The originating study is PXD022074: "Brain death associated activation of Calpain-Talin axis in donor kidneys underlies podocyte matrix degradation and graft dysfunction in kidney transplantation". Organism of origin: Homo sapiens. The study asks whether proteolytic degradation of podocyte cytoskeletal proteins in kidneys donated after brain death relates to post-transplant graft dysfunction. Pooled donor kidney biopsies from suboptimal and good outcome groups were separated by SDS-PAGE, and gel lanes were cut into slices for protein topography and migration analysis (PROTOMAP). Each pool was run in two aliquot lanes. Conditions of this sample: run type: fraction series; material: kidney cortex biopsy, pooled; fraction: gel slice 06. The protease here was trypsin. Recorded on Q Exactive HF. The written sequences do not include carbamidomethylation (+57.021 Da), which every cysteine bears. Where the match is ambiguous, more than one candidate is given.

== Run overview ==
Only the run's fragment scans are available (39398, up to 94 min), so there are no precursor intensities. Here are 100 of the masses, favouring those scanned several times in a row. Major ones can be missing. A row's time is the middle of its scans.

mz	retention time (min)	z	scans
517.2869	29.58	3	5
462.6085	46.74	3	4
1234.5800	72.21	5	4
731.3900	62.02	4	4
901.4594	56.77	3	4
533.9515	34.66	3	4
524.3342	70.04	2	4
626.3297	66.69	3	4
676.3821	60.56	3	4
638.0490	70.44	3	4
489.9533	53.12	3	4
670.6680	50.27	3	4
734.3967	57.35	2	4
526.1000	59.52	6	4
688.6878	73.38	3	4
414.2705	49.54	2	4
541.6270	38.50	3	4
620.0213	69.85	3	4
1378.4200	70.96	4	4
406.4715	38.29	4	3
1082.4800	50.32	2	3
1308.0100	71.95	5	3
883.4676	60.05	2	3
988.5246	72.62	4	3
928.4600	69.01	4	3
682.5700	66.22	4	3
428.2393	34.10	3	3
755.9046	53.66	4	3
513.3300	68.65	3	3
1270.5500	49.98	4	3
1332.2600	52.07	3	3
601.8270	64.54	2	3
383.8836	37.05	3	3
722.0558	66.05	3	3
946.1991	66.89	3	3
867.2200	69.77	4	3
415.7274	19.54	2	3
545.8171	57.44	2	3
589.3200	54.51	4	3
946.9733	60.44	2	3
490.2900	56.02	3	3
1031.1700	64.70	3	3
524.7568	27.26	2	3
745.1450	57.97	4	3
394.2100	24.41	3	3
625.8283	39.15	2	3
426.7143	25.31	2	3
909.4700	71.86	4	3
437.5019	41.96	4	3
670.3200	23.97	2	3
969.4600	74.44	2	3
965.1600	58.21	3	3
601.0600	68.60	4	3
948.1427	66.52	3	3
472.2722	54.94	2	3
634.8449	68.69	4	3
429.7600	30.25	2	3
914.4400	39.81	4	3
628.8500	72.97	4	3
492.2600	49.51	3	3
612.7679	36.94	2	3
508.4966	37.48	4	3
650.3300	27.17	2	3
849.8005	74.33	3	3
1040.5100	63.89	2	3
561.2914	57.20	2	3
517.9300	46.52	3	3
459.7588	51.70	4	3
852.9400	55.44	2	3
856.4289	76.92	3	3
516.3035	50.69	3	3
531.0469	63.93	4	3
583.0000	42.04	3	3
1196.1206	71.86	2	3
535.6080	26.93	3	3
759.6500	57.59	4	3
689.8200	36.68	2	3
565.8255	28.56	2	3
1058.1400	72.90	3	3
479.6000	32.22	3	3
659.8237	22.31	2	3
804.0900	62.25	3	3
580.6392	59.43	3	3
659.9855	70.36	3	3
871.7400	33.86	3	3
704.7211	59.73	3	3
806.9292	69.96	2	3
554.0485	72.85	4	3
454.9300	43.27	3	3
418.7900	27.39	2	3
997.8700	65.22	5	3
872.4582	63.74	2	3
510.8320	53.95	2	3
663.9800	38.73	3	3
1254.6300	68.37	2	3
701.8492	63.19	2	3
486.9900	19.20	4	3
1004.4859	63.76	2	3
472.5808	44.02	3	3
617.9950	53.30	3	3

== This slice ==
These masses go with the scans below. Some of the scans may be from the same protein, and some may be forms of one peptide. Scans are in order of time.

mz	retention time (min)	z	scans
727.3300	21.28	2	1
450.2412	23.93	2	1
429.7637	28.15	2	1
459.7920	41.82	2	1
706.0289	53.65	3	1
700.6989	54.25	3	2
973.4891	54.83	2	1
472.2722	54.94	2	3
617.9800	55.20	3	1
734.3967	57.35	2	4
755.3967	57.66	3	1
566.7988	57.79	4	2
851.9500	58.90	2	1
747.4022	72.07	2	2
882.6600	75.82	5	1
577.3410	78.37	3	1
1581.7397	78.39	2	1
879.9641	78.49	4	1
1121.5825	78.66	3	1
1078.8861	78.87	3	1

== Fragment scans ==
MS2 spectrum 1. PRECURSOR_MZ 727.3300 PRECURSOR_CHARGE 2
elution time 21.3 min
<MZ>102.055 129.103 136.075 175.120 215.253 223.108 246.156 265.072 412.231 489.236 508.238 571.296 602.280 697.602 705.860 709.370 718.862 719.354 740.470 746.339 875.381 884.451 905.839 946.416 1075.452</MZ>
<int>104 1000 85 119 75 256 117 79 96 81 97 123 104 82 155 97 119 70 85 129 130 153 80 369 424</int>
Fragment annotation: 102.055 imm. E | 136.075 imm. Y | 175.120 y1 | 223.108 a2 | 246.156 y2 | 489.236 y4 | 508.238 b4 | 602.280 y10++ | 746.339 y6 | 875.381 y7 | 946.416 y8 | 1075.452 y9
First choice: SYKEAEQENEAR (confidence 99%)
Source protein: Formin-like protein 3 (FMNL3, Q8IVF7)

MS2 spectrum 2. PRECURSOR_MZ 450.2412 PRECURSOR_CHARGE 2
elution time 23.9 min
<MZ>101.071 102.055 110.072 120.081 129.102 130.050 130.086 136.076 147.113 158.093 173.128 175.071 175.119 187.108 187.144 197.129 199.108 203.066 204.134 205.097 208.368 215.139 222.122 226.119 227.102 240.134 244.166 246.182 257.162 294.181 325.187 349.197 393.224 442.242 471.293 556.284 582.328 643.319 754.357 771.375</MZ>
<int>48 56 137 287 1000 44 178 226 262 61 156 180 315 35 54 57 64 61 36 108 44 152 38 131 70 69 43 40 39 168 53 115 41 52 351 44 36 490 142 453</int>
Fragment annotation: 101.071 imm. Q | 120.081 imm. F | 136.076 imm. Y | 158.093 y1-NH3 | 175.119 y1 | 240.134 b2-NH3 | 257.162 b2 | 393.224 y3 | 556.284 y4 | 643.319 y5 | 754.357 y6-NH3 | 771.375 y6
First choice: KQSYFAR (confidence 99%)
Source protein: Nuclear receptor coactivator 7 (NCOA7, Q8NI08)

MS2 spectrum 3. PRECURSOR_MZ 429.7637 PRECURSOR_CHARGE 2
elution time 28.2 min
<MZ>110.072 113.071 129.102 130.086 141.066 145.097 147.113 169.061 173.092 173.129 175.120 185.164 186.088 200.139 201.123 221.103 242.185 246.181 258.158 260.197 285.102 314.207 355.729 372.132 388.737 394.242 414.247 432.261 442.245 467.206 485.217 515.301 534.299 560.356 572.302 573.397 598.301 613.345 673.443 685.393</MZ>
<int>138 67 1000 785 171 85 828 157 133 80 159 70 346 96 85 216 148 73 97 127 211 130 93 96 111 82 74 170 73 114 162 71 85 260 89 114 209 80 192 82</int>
Fragment annotation: 129.102 y1-H2O | 130.086 y1-NH3 | 147.113 y1 | 169.061 b2-NH3 | 186.088 b2 | 242.185 int IK | 246.181 y2 | 394.242 y6++ | 414.247 y3-H2O | 432.261 y3 | 560.356 y4 | 613.345 b5 | 673.443 y5
First choice: ANIKWVK (confidence 99%)
Source protein: Aminopeptidase N (ANPEP, P15144)

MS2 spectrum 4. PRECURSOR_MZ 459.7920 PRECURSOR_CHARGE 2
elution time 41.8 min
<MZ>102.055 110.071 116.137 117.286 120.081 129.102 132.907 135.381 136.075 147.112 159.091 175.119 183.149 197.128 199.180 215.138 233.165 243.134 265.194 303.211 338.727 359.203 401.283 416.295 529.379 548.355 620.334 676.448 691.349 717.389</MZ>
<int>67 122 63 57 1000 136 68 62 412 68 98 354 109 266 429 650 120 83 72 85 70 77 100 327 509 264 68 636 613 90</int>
Fragment annotation: 102.055 a1 | 120.081 imm. F | 129.102 y1-H2O | 147.112 y1 | 215.138 a2 | 243.134 b2 | 265.194 y4++ | 303.211 y2 | 338.727 y5++ | 416.295 y3 | 529.379 y4 | 676.448 y5
First choice: ELFLLRK (confidence 98%)
Source protein: ELKS/Rab6-interacting/CAST family member 1 (ERC1, Q8IUD2) (or a close relative)

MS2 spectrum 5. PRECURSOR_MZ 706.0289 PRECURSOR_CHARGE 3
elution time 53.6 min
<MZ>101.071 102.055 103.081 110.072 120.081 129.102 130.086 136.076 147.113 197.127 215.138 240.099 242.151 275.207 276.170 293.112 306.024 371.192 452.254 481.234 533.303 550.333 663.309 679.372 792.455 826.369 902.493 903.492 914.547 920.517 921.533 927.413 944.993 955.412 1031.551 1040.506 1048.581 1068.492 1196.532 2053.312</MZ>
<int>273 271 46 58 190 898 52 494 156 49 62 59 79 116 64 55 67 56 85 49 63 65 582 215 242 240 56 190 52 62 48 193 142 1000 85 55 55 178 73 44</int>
Fragment annotation: 101.071 imm. Q | 102.055 imm. E | 120.081 imm. F | 129.102 y1-H2O | 130.086 y1-NH3 | 136.076 imm. Y | 147.113 y1 | 242.151 int LQ | 275.207 y2 | 276.170 int FK | 293.112 int EY | 371.192 int ELQ | 452.254 y7-NH3++ | 533.303 y4-NH3 | 550.333 y4 | 663.309 b5 | 679.372 y5 | 792.455 y6 | 826.369 b6 | 902.493 y7-H2O | 903.492 y7-NH3 | 920.517 y7 | 927.413 a7 | 955.412 b7 | 1031.551 y8-NH3 | 1040.506 a8 | 1048.581 y8 | 1068.492 b8
First choice: [Acetyl]-RFSTEYELQQLEQFKK (confidence 80%) or something unlisted (confidence 20%)
Source protein: Aminopeptidase N (ANPEP, P15144), if the peptide is right

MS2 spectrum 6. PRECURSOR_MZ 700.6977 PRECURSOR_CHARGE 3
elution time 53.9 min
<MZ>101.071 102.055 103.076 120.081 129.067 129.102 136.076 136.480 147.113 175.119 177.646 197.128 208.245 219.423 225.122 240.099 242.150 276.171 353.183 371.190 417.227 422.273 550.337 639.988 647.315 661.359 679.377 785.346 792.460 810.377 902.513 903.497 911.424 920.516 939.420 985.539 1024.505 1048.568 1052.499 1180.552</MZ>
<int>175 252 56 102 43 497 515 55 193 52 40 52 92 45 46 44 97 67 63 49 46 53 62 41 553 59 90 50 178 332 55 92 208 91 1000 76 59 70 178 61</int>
Fragment annotation: 101.071 imm. Q | 102.055 imm. E | 120.081 imm. F | 129.102 y1-H2O | 136.076 imm. Y | 147.113 y1 | 242.150 int LQ | 276.171 int FK | 353.183 int ELQ-H2O | 371.190 int ELQ | 417.227 b3 | 422.273 y3 | 550.337 y4 | 639.988 y15+++ | 647.315 b5 | 661.359 y5-H2O | 679.377 y5 | 792.460 y6 | 810.377 b6 | 902.513 y7-H2O | 903.497 y7-NH3 | 911.424 a7 | 920.516 y7 | 939.420 b7 | 1024.505 a8 | 1048.568 y8 | 1052.499 b8 | 1180.552 b9
First choice: [Delta:H(2)C(2)]-RFSTEYELQQLEQFKK (confidence 85%) or something unlisted (confidence 15%)
Source protein: Aminopeptidase N (ANPEP, P15144)

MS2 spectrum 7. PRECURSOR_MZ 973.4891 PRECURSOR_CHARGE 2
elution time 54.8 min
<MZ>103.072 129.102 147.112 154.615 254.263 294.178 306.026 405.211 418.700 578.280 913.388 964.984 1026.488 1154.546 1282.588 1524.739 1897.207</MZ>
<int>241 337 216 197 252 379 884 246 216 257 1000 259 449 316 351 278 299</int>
Fragment annotation: 129.102 y1-H2O | 147.112 y1 | 294.178 y2 | 405.211 y3-NH3 | 913.388 b7 | 964.984 precursor-NH3++ | 1026.488 b8 | 1154.546 b9 | 1282.588 b10 | 1524.739 b12
First choice: RFSTEYELQQLEQFK (confidence 99%)
Source protein: Aminopeptidase N (ANPEP, P15144)

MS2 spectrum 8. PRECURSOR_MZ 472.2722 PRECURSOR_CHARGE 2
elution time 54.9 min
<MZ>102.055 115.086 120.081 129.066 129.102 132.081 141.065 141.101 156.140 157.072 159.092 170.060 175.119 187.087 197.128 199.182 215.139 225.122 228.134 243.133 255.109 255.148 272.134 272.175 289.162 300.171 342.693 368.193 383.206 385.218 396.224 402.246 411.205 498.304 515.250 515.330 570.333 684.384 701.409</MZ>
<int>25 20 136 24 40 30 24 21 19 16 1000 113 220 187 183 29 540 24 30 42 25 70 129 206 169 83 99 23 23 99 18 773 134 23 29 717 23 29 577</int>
Fragment annotation: 102.055 a1 | 159.092 imm. W | 175.119 y1 | 215.139 a2 | 225.122 b2-H2O | 228.134 int LN | 243.133 b2 | 272.134 y2-NH3 | 272.175 int LW-CO | 289.162 y2 | 300.171 int LW | 342.693 y5-NH3++ | 385.218 y3-NH3 | 402.246 y3 | 411.205 b3-H2O | 498.304 y4-NH3 | 515.330 y4 | 684.384 y5-NH3 | 701.409 y5
First choice: ELWILNR (confidence 99%)
Source protein: Aminopeptidase N (ANPEP, P15144)

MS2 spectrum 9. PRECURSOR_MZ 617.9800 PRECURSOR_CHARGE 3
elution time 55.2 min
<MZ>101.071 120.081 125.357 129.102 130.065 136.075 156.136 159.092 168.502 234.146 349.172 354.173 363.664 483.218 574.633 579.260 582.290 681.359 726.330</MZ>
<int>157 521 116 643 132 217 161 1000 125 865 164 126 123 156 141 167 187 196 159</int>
Fragment annotation: 101.071 imm. Q | 120.081 imm. F | 129.102 y1-H2O | 159.092 imm. W | 234.146 y2 | 349.172 y3 | 354.173 b3-H2O | 363.664 y6++ | 483.218 b4-H2O | 579.260 y5 | 582.290 b5-H2O | 681.359 b6-H2O | 726.330 y6
First choice: ENKEVVLQWFTEN[Deamidated]SK (confidence 90%)
Source protein: Aminopeptidase N (ANPEP, P15144)

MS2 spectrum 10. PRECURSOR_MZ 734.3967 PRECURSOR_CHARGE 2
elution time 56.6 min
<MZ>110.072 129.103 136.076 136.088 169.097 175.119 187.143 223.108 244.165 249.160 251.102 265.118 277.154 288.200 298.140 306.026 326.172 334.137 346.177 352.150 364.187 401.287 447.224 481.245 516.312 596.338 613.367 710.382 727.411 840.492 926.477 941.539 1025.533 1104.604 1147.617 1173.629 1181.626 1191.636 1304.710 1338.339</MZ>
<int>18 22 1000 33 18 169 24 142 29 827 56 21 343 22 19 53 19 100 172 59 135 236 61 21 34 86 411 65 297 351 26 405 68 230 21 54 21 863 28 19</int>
Fragment annotation: 136.076 imm. Y | 175.119 y1 | 223.108 int SY-CO | 249.160 a2 | 251.102 int SY | 265.118 int YT | 277.154 b2 | 288.200 y2 | 326.172 int PDL | 334.137 int SYT-H2O | 346.177 b3-H2O | 352.150 int SYT | 364.187 b3 | 401.287 y3 | 516.312 y4 | 596.338 y5-NH3 | 613.367 y5 | 710.382 y6-NH3 | 727.411 y6 | 840.492 y7 | 941.539 y8 | 1104.604 y9 | 1173.629 y10-H2O | 1191.636 y10 | 1304.710 y11
First choice: YLSYTLNPDLIR (confidence 99%)
Source protein: Aminopeptidase N (ANPEP, P15144)

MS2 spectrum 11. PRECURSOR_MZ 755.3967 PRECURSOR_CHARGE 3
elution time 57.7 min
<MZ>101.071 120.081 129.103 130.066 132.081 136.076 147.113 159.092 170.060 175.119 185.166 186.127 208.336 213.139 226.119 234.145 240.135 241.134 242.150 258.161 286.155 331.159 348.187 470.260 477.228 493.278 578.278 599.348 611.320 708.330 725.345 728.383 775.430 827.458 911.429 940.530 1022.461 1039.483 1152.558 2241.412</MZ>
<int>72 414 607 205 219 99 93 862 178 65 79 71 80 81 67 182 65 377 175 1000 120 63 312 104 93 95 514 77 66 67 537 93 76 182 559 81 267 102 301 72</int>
Fragment annotation: 101.071 imm. Q | 120.081 imm. F | 129.103 y1-H2O | 147.113 y1 | 159.092 imm. W | 234.145 y2 | 242.150 int LQ | 258.161 a2 | 286.155 b2 | 331.159 y3-NH3 | 348.187 y3 | 477.228 y4 | 578.278 y5 | 725.345 y6 | 911.429 y7 | 1022.461 y8-NH3 | 1039.483 y8 | 1152.558 y9
First choice: WVKENKEVVLQWFTENSK (confidence 99%)
Source protein: Aminopeptidase N (ANPEP, P15144)

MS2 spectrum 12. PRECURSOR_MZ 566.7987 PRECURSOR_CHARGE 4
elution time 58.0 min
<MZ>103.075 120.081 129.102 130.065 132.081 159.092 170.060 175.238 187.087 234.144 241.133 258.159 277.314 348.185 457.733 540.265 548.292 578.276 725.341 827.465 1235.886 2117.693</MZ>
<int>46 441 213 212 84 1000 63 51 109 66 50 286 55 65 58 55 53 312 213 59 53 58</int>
The same neutral mass as scan 11, in a different charge state and at about the same time. Recurring here: that scan's y2, y3, y5 and y6.
Fragment annotation: 120.081 imm. F | 129.102 y1-H2O | 159.092 imm. W | 234.144 y2 | 258.159 a2 | 348.185 y3 | 457.733 b7++ | 548.292 b9-NH3++ | 578.276 y5 | 725.341 y6
First choice: WVKENKEVVLQWFTENSK (confidence 90%)
Source protein: Aminopeptidase N (ANPEP, P15144)

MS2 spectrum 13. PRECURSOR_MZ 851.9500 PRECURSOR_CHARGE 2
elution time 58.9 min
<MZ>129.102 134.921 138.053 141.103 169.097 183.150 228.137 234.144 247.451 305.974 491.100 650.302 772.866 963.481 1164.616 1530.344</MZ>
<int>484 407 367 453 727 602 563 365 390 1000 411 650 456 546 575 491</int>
Fragment annotation: 129.102 y1-H2O | 141.103 a2 | 169.097 b2 | 234.144 y2 | 650.302 y6 | 963.481 y9
First choice: APIQESLLSLSDDVSK via the M+1 peak (confidence 70%) or something unlisted (confidence 30%)
Source protein: Unconventional myosin-XVB (MYO15B, Q96JP2), if the peptide is right

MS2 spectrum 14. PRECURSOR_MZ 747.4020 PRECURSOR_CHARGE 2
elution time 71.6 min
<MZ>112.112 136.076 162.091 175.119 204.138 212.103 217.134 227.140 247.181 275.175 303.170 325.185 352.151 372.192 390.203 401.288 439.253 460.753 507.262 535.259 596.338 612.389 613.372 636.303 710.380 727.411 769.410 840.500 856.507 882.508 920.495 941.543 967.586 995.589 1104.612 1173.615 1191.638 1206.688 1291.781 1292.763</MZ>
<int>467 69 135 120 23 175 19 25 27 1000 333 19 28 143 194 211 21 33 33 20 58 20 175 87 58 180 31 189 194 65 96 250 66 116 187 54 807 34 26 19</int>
Against scan 10, the neutral mass is about 26.01 Da heavier. Shared peaks include scan 10's y1, y3, y5, y6, y7, y8, y9 and y10. Shifted by that mass: scan 10's b2 to 303.170, b3 to 390.203.
Fragment annotation: 136.076 imm. Y | 162.091 a1 | 175.119 y1 | 212.103 int NP | 275.175 a2 | 303.170 b2 | 325.185 int LNP | 352.151 int SYT | 372.192 b3-H2O | 390.203 b3 | 401.288 y3 | 439.253 int PDLI | 535.259 b4-H2O | 596.338 y5-NH3 | 613.372 y5 | 636.303 b5-H2O | 710.380 y6-NH3 | 727.411 y6 | 840.500 y7 | 941.543 y8 | 1104.612 y9 | 1191.638 y10
First choice: [Delta:H(2)C(2)]-YLSYTLNPDLIR (confidence 80%) or something unlisted (confidence 20%)
Source protein: Aminopeptidase N (ANPEP, P15144), if the peptide is right

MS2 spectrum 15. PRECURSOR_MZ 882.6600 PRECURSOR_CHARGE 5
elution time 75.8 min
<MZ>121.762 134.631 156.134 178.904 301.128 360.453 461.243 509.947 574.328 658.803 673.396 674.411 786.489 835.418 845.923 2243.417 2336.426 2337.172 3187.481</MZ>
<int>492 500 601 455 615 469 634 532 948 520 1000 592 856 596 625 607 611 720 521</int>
Fragment annotation: 301.128 b2 | 461.243 y4 | 574.328 y5 | 673.396 y6
First choice: HYVGELYNYGVDHLGEEAILQVHDKEVLASQLLVLTGQR via the M+3 peak (confidence 25%) or HYVGELYN[Deamidated]YGVDHLGEEAILQVHDKEVLASQLLVLTGQR via the M+2 peak (confidence 20%) or HYVGELYNYGVDHLGEEAILQ[Deamidated]VHDKEVLASQLLVLTGQR via the M+2 peak (confidence 5%) or something unlisted (confidence 50%)
Either deamidation, or the instrument picked a heavier isotope.
Source protein: Rab3 GTPase-activating protein non-catalytic subunit (RAB3GAP2, Q9H2M9), if the peptide is right

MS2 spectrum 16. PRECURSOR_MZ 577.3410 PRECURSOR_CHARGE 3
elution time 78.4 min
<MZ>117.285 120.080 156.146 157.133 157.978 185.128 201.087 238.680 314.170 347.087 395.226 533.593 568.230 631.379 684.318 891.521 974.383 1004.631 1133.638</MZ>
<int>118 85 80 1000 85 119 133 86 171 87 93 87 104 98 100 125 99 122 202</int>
Fragment annotation: 120.080 imm. F | 157.133 a2 | 185.128 b2 | 201.087 int EA | 314.170 b3 | 631.379 y5 | 891.521 y7 | 1004.631 y8 | 1133.638 y9
First choice: AIEALVELFLNELKK (confidence 90%)
Source protein: Unconventional myosin-XVB (MYO15B, Q96JP2)

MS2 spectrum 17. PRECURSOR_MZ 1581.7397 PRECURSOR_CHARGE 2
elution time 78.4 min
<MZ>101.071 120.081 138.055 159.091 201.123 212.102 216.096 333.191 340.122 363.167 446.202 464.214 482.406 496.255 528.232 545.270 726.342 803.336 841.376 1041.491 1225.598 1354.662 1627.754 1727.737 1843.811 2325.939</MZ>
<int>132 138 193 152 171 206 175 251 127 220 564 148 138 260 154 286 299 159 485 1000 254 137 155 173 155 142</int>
Fragment annotation: 101.071 imm. Q | 120.081 imm. F | 159.091 imm. W | 201.123 int TV | 216.096 int SQ | 333.191 y2 | 363.167 b3 | 446.202 b4-H2O | 464.214 b4 | 496.255 y3 | 545.270 b5-H2O | 726.342 y5 | 841.376 y6 | 1041.491 y8 | 1225.598 y10 | 1354.662 y11 | 1627.754 y13 | 1843.811 y15
First choice: FSQTVLGADSEALTDSWEALSLDTEYWK (confidence 90%)
Source protein: Rab3 GTPase-activating protein non-catalytic subunit (RAB3GAP2, Q9H2M9)

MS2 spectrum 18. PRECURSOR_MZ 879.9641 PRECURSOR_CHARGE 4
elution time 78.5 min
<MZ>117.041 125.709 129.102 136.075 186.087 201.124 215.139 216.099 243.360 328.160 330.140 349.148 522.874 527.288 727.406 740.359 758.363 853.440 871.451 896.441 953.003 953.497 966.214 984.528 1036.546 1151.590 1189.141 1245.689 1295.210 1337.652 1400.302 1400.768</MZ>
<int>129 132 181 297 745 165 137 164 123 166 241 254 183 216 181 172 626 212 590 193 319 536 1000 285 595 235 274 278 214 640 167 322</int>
Fragment annotation: 129.102 y1-H2O | 328.160 int NNV | 330.140 int TNN | 527.288 b10-H2O++ | 740.359 b7-H2O | 758.363 b7 | 853.440 b8-H2O | 871.451 b8 | 896.441 y15++ | 953.003 y16++ | 953.497 y16++ isotope | 984.528 b9 | 1036.546 y8 | 1151.590 y9 | 1337.652 y10
First choice: [Delta:H(2)C(2)]-KQDATSTIISITNNVIGQGLVWDFVQSNWKK (confidence 30%) or something unlisted (confidence 70%)
Source protein: Aminopeptidase N (ANPEP, P15144), if the peptide is right

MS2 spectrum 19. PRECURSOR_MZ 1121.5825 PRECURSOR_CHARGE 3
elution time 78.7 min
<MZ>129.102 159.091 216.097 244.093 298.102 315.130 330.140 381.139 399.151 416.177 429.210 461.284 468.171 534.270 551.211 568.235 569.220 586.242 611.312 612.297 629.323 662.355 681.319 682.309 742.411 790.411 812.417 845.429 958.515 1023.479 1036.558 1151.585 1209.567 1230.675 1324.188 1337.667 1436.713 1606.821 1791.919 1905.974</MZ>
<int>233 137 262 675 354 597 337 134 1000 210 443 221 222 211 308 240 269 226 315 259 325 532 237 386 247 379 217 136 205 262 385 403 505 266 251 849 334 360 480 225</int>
Fragment annotation: 129.102 y1-H2O | 159.091 imm. W | 216.097 a2 | 244.093 b2 | 298.102 b3-NH3 | 315.130 b3 | 330.140 int TNN | 399.151 b4-NH3 | 416.177 b4 | 429.210 int TNNV | 461.284 y3 | 586.242 b6-H2O | 662.355 y5 | 790.411 y6 | 812.417 b8-H2O | 1036.558 y8 | 1151.585 y9 | 1337.667 y10 | 1436.713 y11 | 1606.821 y13 | 1791.919 y15
First choice: QDATSTIISITNNVIGQGLVWDFVQSNWKK (confidence 90%)
Source protein: Aminopeptidase N (ANPEP, P15144)

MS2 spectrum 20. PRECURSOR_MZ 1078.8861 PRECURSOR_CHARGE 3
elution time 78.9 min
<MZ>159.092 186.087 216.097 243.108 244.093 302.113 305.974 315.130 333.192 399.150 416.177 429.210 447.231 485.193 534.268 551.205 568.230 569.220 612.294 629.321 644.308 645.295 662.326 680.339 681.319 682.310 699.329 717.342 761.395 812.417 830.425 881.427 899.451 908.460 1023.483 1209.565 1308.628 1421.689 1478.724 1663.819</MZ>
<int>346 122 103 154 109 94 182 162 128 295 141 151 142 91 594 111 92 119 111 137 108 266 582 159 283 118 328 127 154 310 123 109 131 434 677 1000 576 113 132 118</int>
Compared with scan 19, this peptide measures about 128.09 Da lighter. The peaks in common include scan 19's b2, b3 and b4. Moved by the same mass: that scan's y3 to 333.192 (y2 here), y5 to 534.268 (y4 here), y6 to 662.326 (y5 here), y8 to 908.460 (y7 here), y9 to 1023.483 (y8 here).
Fragment annotation: 159.092 imm. W | 186.087 int GQ | 216.097 a2 | 243.108 int GQG | 244.093 b2 | 302.113 int WD | 315.130 b3 | 333.192 y2 | 399.150 b4-NH3 | 416.177 b4 | 429.210 int TNNV | 447.231 y3 | 485.193 b5-H2O | 534.268 y4 | 644.308 y5-H2O | 645.295 y5-NH3 | 662.326 y5 | 699.329 b7-H2O | 717.342 b7 | 761.395 y6 | 812.417 b8-H2O | 830.425 b8 | 899.451 b9-H2O | 908.460 y7 | 1023.483 y8 | 1209.565 y9 | 1308.628 y10 | 1478.724 y12 | 1663.819 y14
First choice: QDATSTIISITNNVIGQGLVWDFVQSNWK (confidence 99%)
Source protein: Aminopeptidase N (ANPEP, P15144)

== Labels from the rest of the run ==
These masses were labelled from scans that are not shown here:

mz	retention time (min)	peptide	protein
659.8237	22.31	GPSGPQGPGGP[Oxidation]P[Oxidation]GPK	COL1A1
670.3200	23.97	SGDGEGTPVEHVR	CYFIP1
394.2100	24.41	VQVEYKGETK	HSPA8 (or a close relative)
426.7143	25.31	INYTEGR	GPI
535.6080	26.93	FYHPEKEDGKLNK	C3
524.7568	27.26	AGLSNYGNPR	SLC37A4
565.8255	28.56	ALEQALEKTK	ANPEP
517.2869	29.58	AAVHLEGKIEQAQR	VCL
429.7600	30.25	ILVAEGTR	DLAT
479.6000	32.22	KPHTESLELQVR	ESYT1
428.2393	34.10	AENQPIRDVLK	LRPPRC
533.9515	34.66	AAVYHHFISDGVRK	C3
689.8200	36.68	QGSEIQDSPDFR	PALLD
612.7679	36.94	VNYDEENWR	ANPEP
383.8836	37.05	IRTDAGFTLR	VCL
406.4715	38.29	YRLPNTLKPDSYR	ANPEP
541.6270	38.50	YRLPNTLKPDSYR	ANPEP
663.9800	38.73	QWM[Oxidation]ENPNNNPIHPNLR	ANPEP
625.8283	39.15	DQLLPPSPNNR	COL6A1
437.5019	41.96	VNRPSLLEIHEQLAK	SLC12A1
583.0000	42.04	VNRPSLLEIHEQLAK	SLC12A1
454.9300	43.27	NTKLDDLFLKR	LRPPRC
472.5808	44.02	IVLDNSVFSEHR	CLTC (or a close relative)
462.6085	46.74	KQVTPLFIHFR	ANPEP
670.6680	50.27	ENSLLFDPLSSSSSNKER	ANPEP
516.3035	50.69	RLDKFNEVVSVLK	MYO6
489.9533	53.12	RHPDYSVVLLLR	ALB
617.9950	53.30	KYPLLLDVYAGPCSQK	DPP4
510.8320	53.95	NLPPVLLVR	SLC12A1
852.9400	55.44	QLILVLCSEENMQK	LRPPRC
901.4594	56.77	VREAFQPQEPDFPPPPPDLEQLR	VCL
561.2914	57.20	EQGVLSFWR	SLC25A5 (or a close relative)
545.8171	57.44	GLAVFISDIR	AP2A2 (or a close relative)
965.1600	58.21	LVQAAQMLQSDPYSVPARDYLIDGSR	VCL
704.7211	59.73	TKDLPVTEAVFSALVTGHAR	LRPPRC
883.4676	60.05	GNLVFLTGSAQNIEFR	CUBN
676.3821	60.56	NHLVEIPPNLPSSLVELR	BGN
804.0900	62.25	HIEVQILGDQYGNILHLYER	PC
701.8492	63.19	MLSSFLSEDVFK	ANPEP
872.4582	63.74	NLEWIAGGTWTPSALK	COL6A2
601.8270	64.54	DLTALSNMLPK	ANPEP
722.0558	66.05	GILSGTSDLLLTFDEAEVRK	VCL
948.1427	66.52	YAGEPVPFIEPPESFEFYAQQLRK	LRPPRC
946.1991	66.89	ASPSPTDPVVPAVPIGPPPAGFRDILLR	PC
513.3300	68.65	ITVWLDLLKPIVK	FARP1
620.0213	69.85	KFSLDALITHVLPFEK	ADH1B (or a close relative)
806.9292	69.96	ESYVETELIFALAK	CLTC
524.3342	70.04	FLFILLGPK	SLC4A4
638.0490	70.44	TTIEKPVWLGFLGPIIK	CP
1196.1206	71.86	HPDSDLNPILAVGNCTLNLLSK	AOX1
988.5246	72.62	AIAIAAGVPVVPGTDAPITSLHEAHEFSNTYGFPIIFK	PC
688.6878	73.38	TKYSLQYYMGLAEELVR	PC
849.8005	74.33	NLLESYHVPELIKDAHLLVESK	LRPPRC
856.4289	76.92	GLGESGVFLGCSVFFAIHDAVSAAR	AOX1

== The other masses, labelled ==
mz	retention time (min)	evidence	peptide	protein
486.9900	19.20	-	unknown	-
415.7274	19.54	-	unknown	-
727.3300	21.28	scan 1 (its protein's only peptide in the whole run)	SYKEAEQENEAR	FMNL3 (rests on one peptide)
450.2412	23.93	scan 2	KQSYFAR	NCOA7
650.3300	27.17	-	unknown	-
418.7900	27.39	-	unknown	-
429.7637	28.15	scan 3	ANIKWVK	ANPEP
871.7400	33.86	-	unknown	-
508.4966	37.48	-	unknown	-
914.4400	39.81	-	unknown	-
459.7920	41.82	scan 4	ELFLLRK	ERC1 (or a close relative)
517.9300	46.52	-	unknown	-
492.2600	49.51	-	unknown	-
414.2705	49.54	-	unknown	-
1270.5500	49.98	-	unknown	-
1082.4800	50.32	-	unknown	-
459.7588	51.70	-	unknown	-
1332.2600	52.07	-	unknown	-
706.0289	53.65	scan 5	[Acetyl]-RFSTEYELQQLEQFKK (uncertain)	ANPEP, if the peptide is right
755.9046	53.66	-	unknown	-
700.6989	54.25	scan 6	[Delta:H(2)C(2)]-RFSTEYELQQLEQFKK	ANPEP
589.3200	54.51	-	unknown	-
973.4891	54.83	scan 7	RFSTEYELQQLEQFK	ANPEP
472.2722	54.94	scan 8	ELWILNR	ANPEP
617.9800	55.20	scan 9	ENKEVVLQWFTEN[Deamidated]SK	ANPEP
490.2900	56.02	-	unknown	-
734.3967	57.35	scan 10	YLSYTLNPDLIR	ANPEP
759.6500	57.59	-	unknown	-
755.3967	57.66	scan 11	WVKENKEVVLQWFTENSK	ANPEP
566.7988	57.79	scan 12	WVKENKEVVLQWFTENSK	ANPEP
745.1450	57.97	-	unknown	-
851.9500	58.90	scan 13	APIQESLLSLSDDVSK via the M+1 peak (uncertain)	MYO15B, if the peptide is right
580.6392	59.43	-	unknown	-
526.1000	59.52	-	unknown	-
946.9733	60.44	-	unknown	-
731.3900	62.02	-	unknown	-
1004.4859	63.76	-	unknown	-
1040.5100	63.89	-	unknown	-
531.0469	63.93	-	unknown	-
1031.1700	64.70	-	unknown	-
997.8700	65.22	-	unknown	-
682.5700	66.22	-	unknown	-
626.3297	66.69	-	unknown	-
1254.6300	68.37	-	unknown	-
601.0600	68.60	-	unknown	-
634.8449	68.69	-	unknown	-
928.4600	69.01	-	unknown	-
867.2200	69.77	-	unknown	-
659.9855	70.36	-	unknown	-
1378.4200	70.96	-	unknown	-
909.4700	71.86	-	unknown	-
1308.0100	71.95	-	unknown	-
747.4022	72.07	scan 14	[Delta:H(2)C(2)]-YLSYTLNPDLIR (uncertain)	ANPEP, if the peptide is right
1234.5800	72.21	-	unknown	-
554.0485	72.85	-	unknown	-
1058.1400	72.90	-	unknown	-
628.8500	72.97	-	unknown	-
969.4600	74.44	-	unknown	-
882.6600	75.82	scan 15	HYVGELYNYGVDHLGEEAILQVHDKEVLASQLLVLTGQR via the M+3 peak (only a guess)	RAB3GAP2, if the peptide is right
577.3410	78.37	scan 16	AIEALVELFLNELKK	MYO15B
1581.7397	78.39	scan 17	FSQTVLGADSEALTDSWEALSLDTEYWK	RAB3GAP2
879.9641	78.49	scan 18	[Delta:H(2)C(2)]-KQDATSTIISITNNVIGQGLVWDFVQSNWKK (only a guess)	ANPEP, if the peptide is right
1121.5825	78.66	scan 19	QDATSTIISITNNVIGQGLVWDFVQSNWKK	ANPEP
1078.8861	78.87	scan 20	QDATSTIISITNNVIGQGLVWDFVQSNWK	ANPEP

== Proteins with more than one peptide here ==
- Scans 3, 6, 7, 8, 9, 10, 11, 12, 19 and 20: 9 peptides of Aminopeptidase N (ANPEP, P15144). These scans cover residues 837-855, 857-886, 908-923 and 946-967 of its 967 residues. Scans 5, 14 and 18 may belong here too.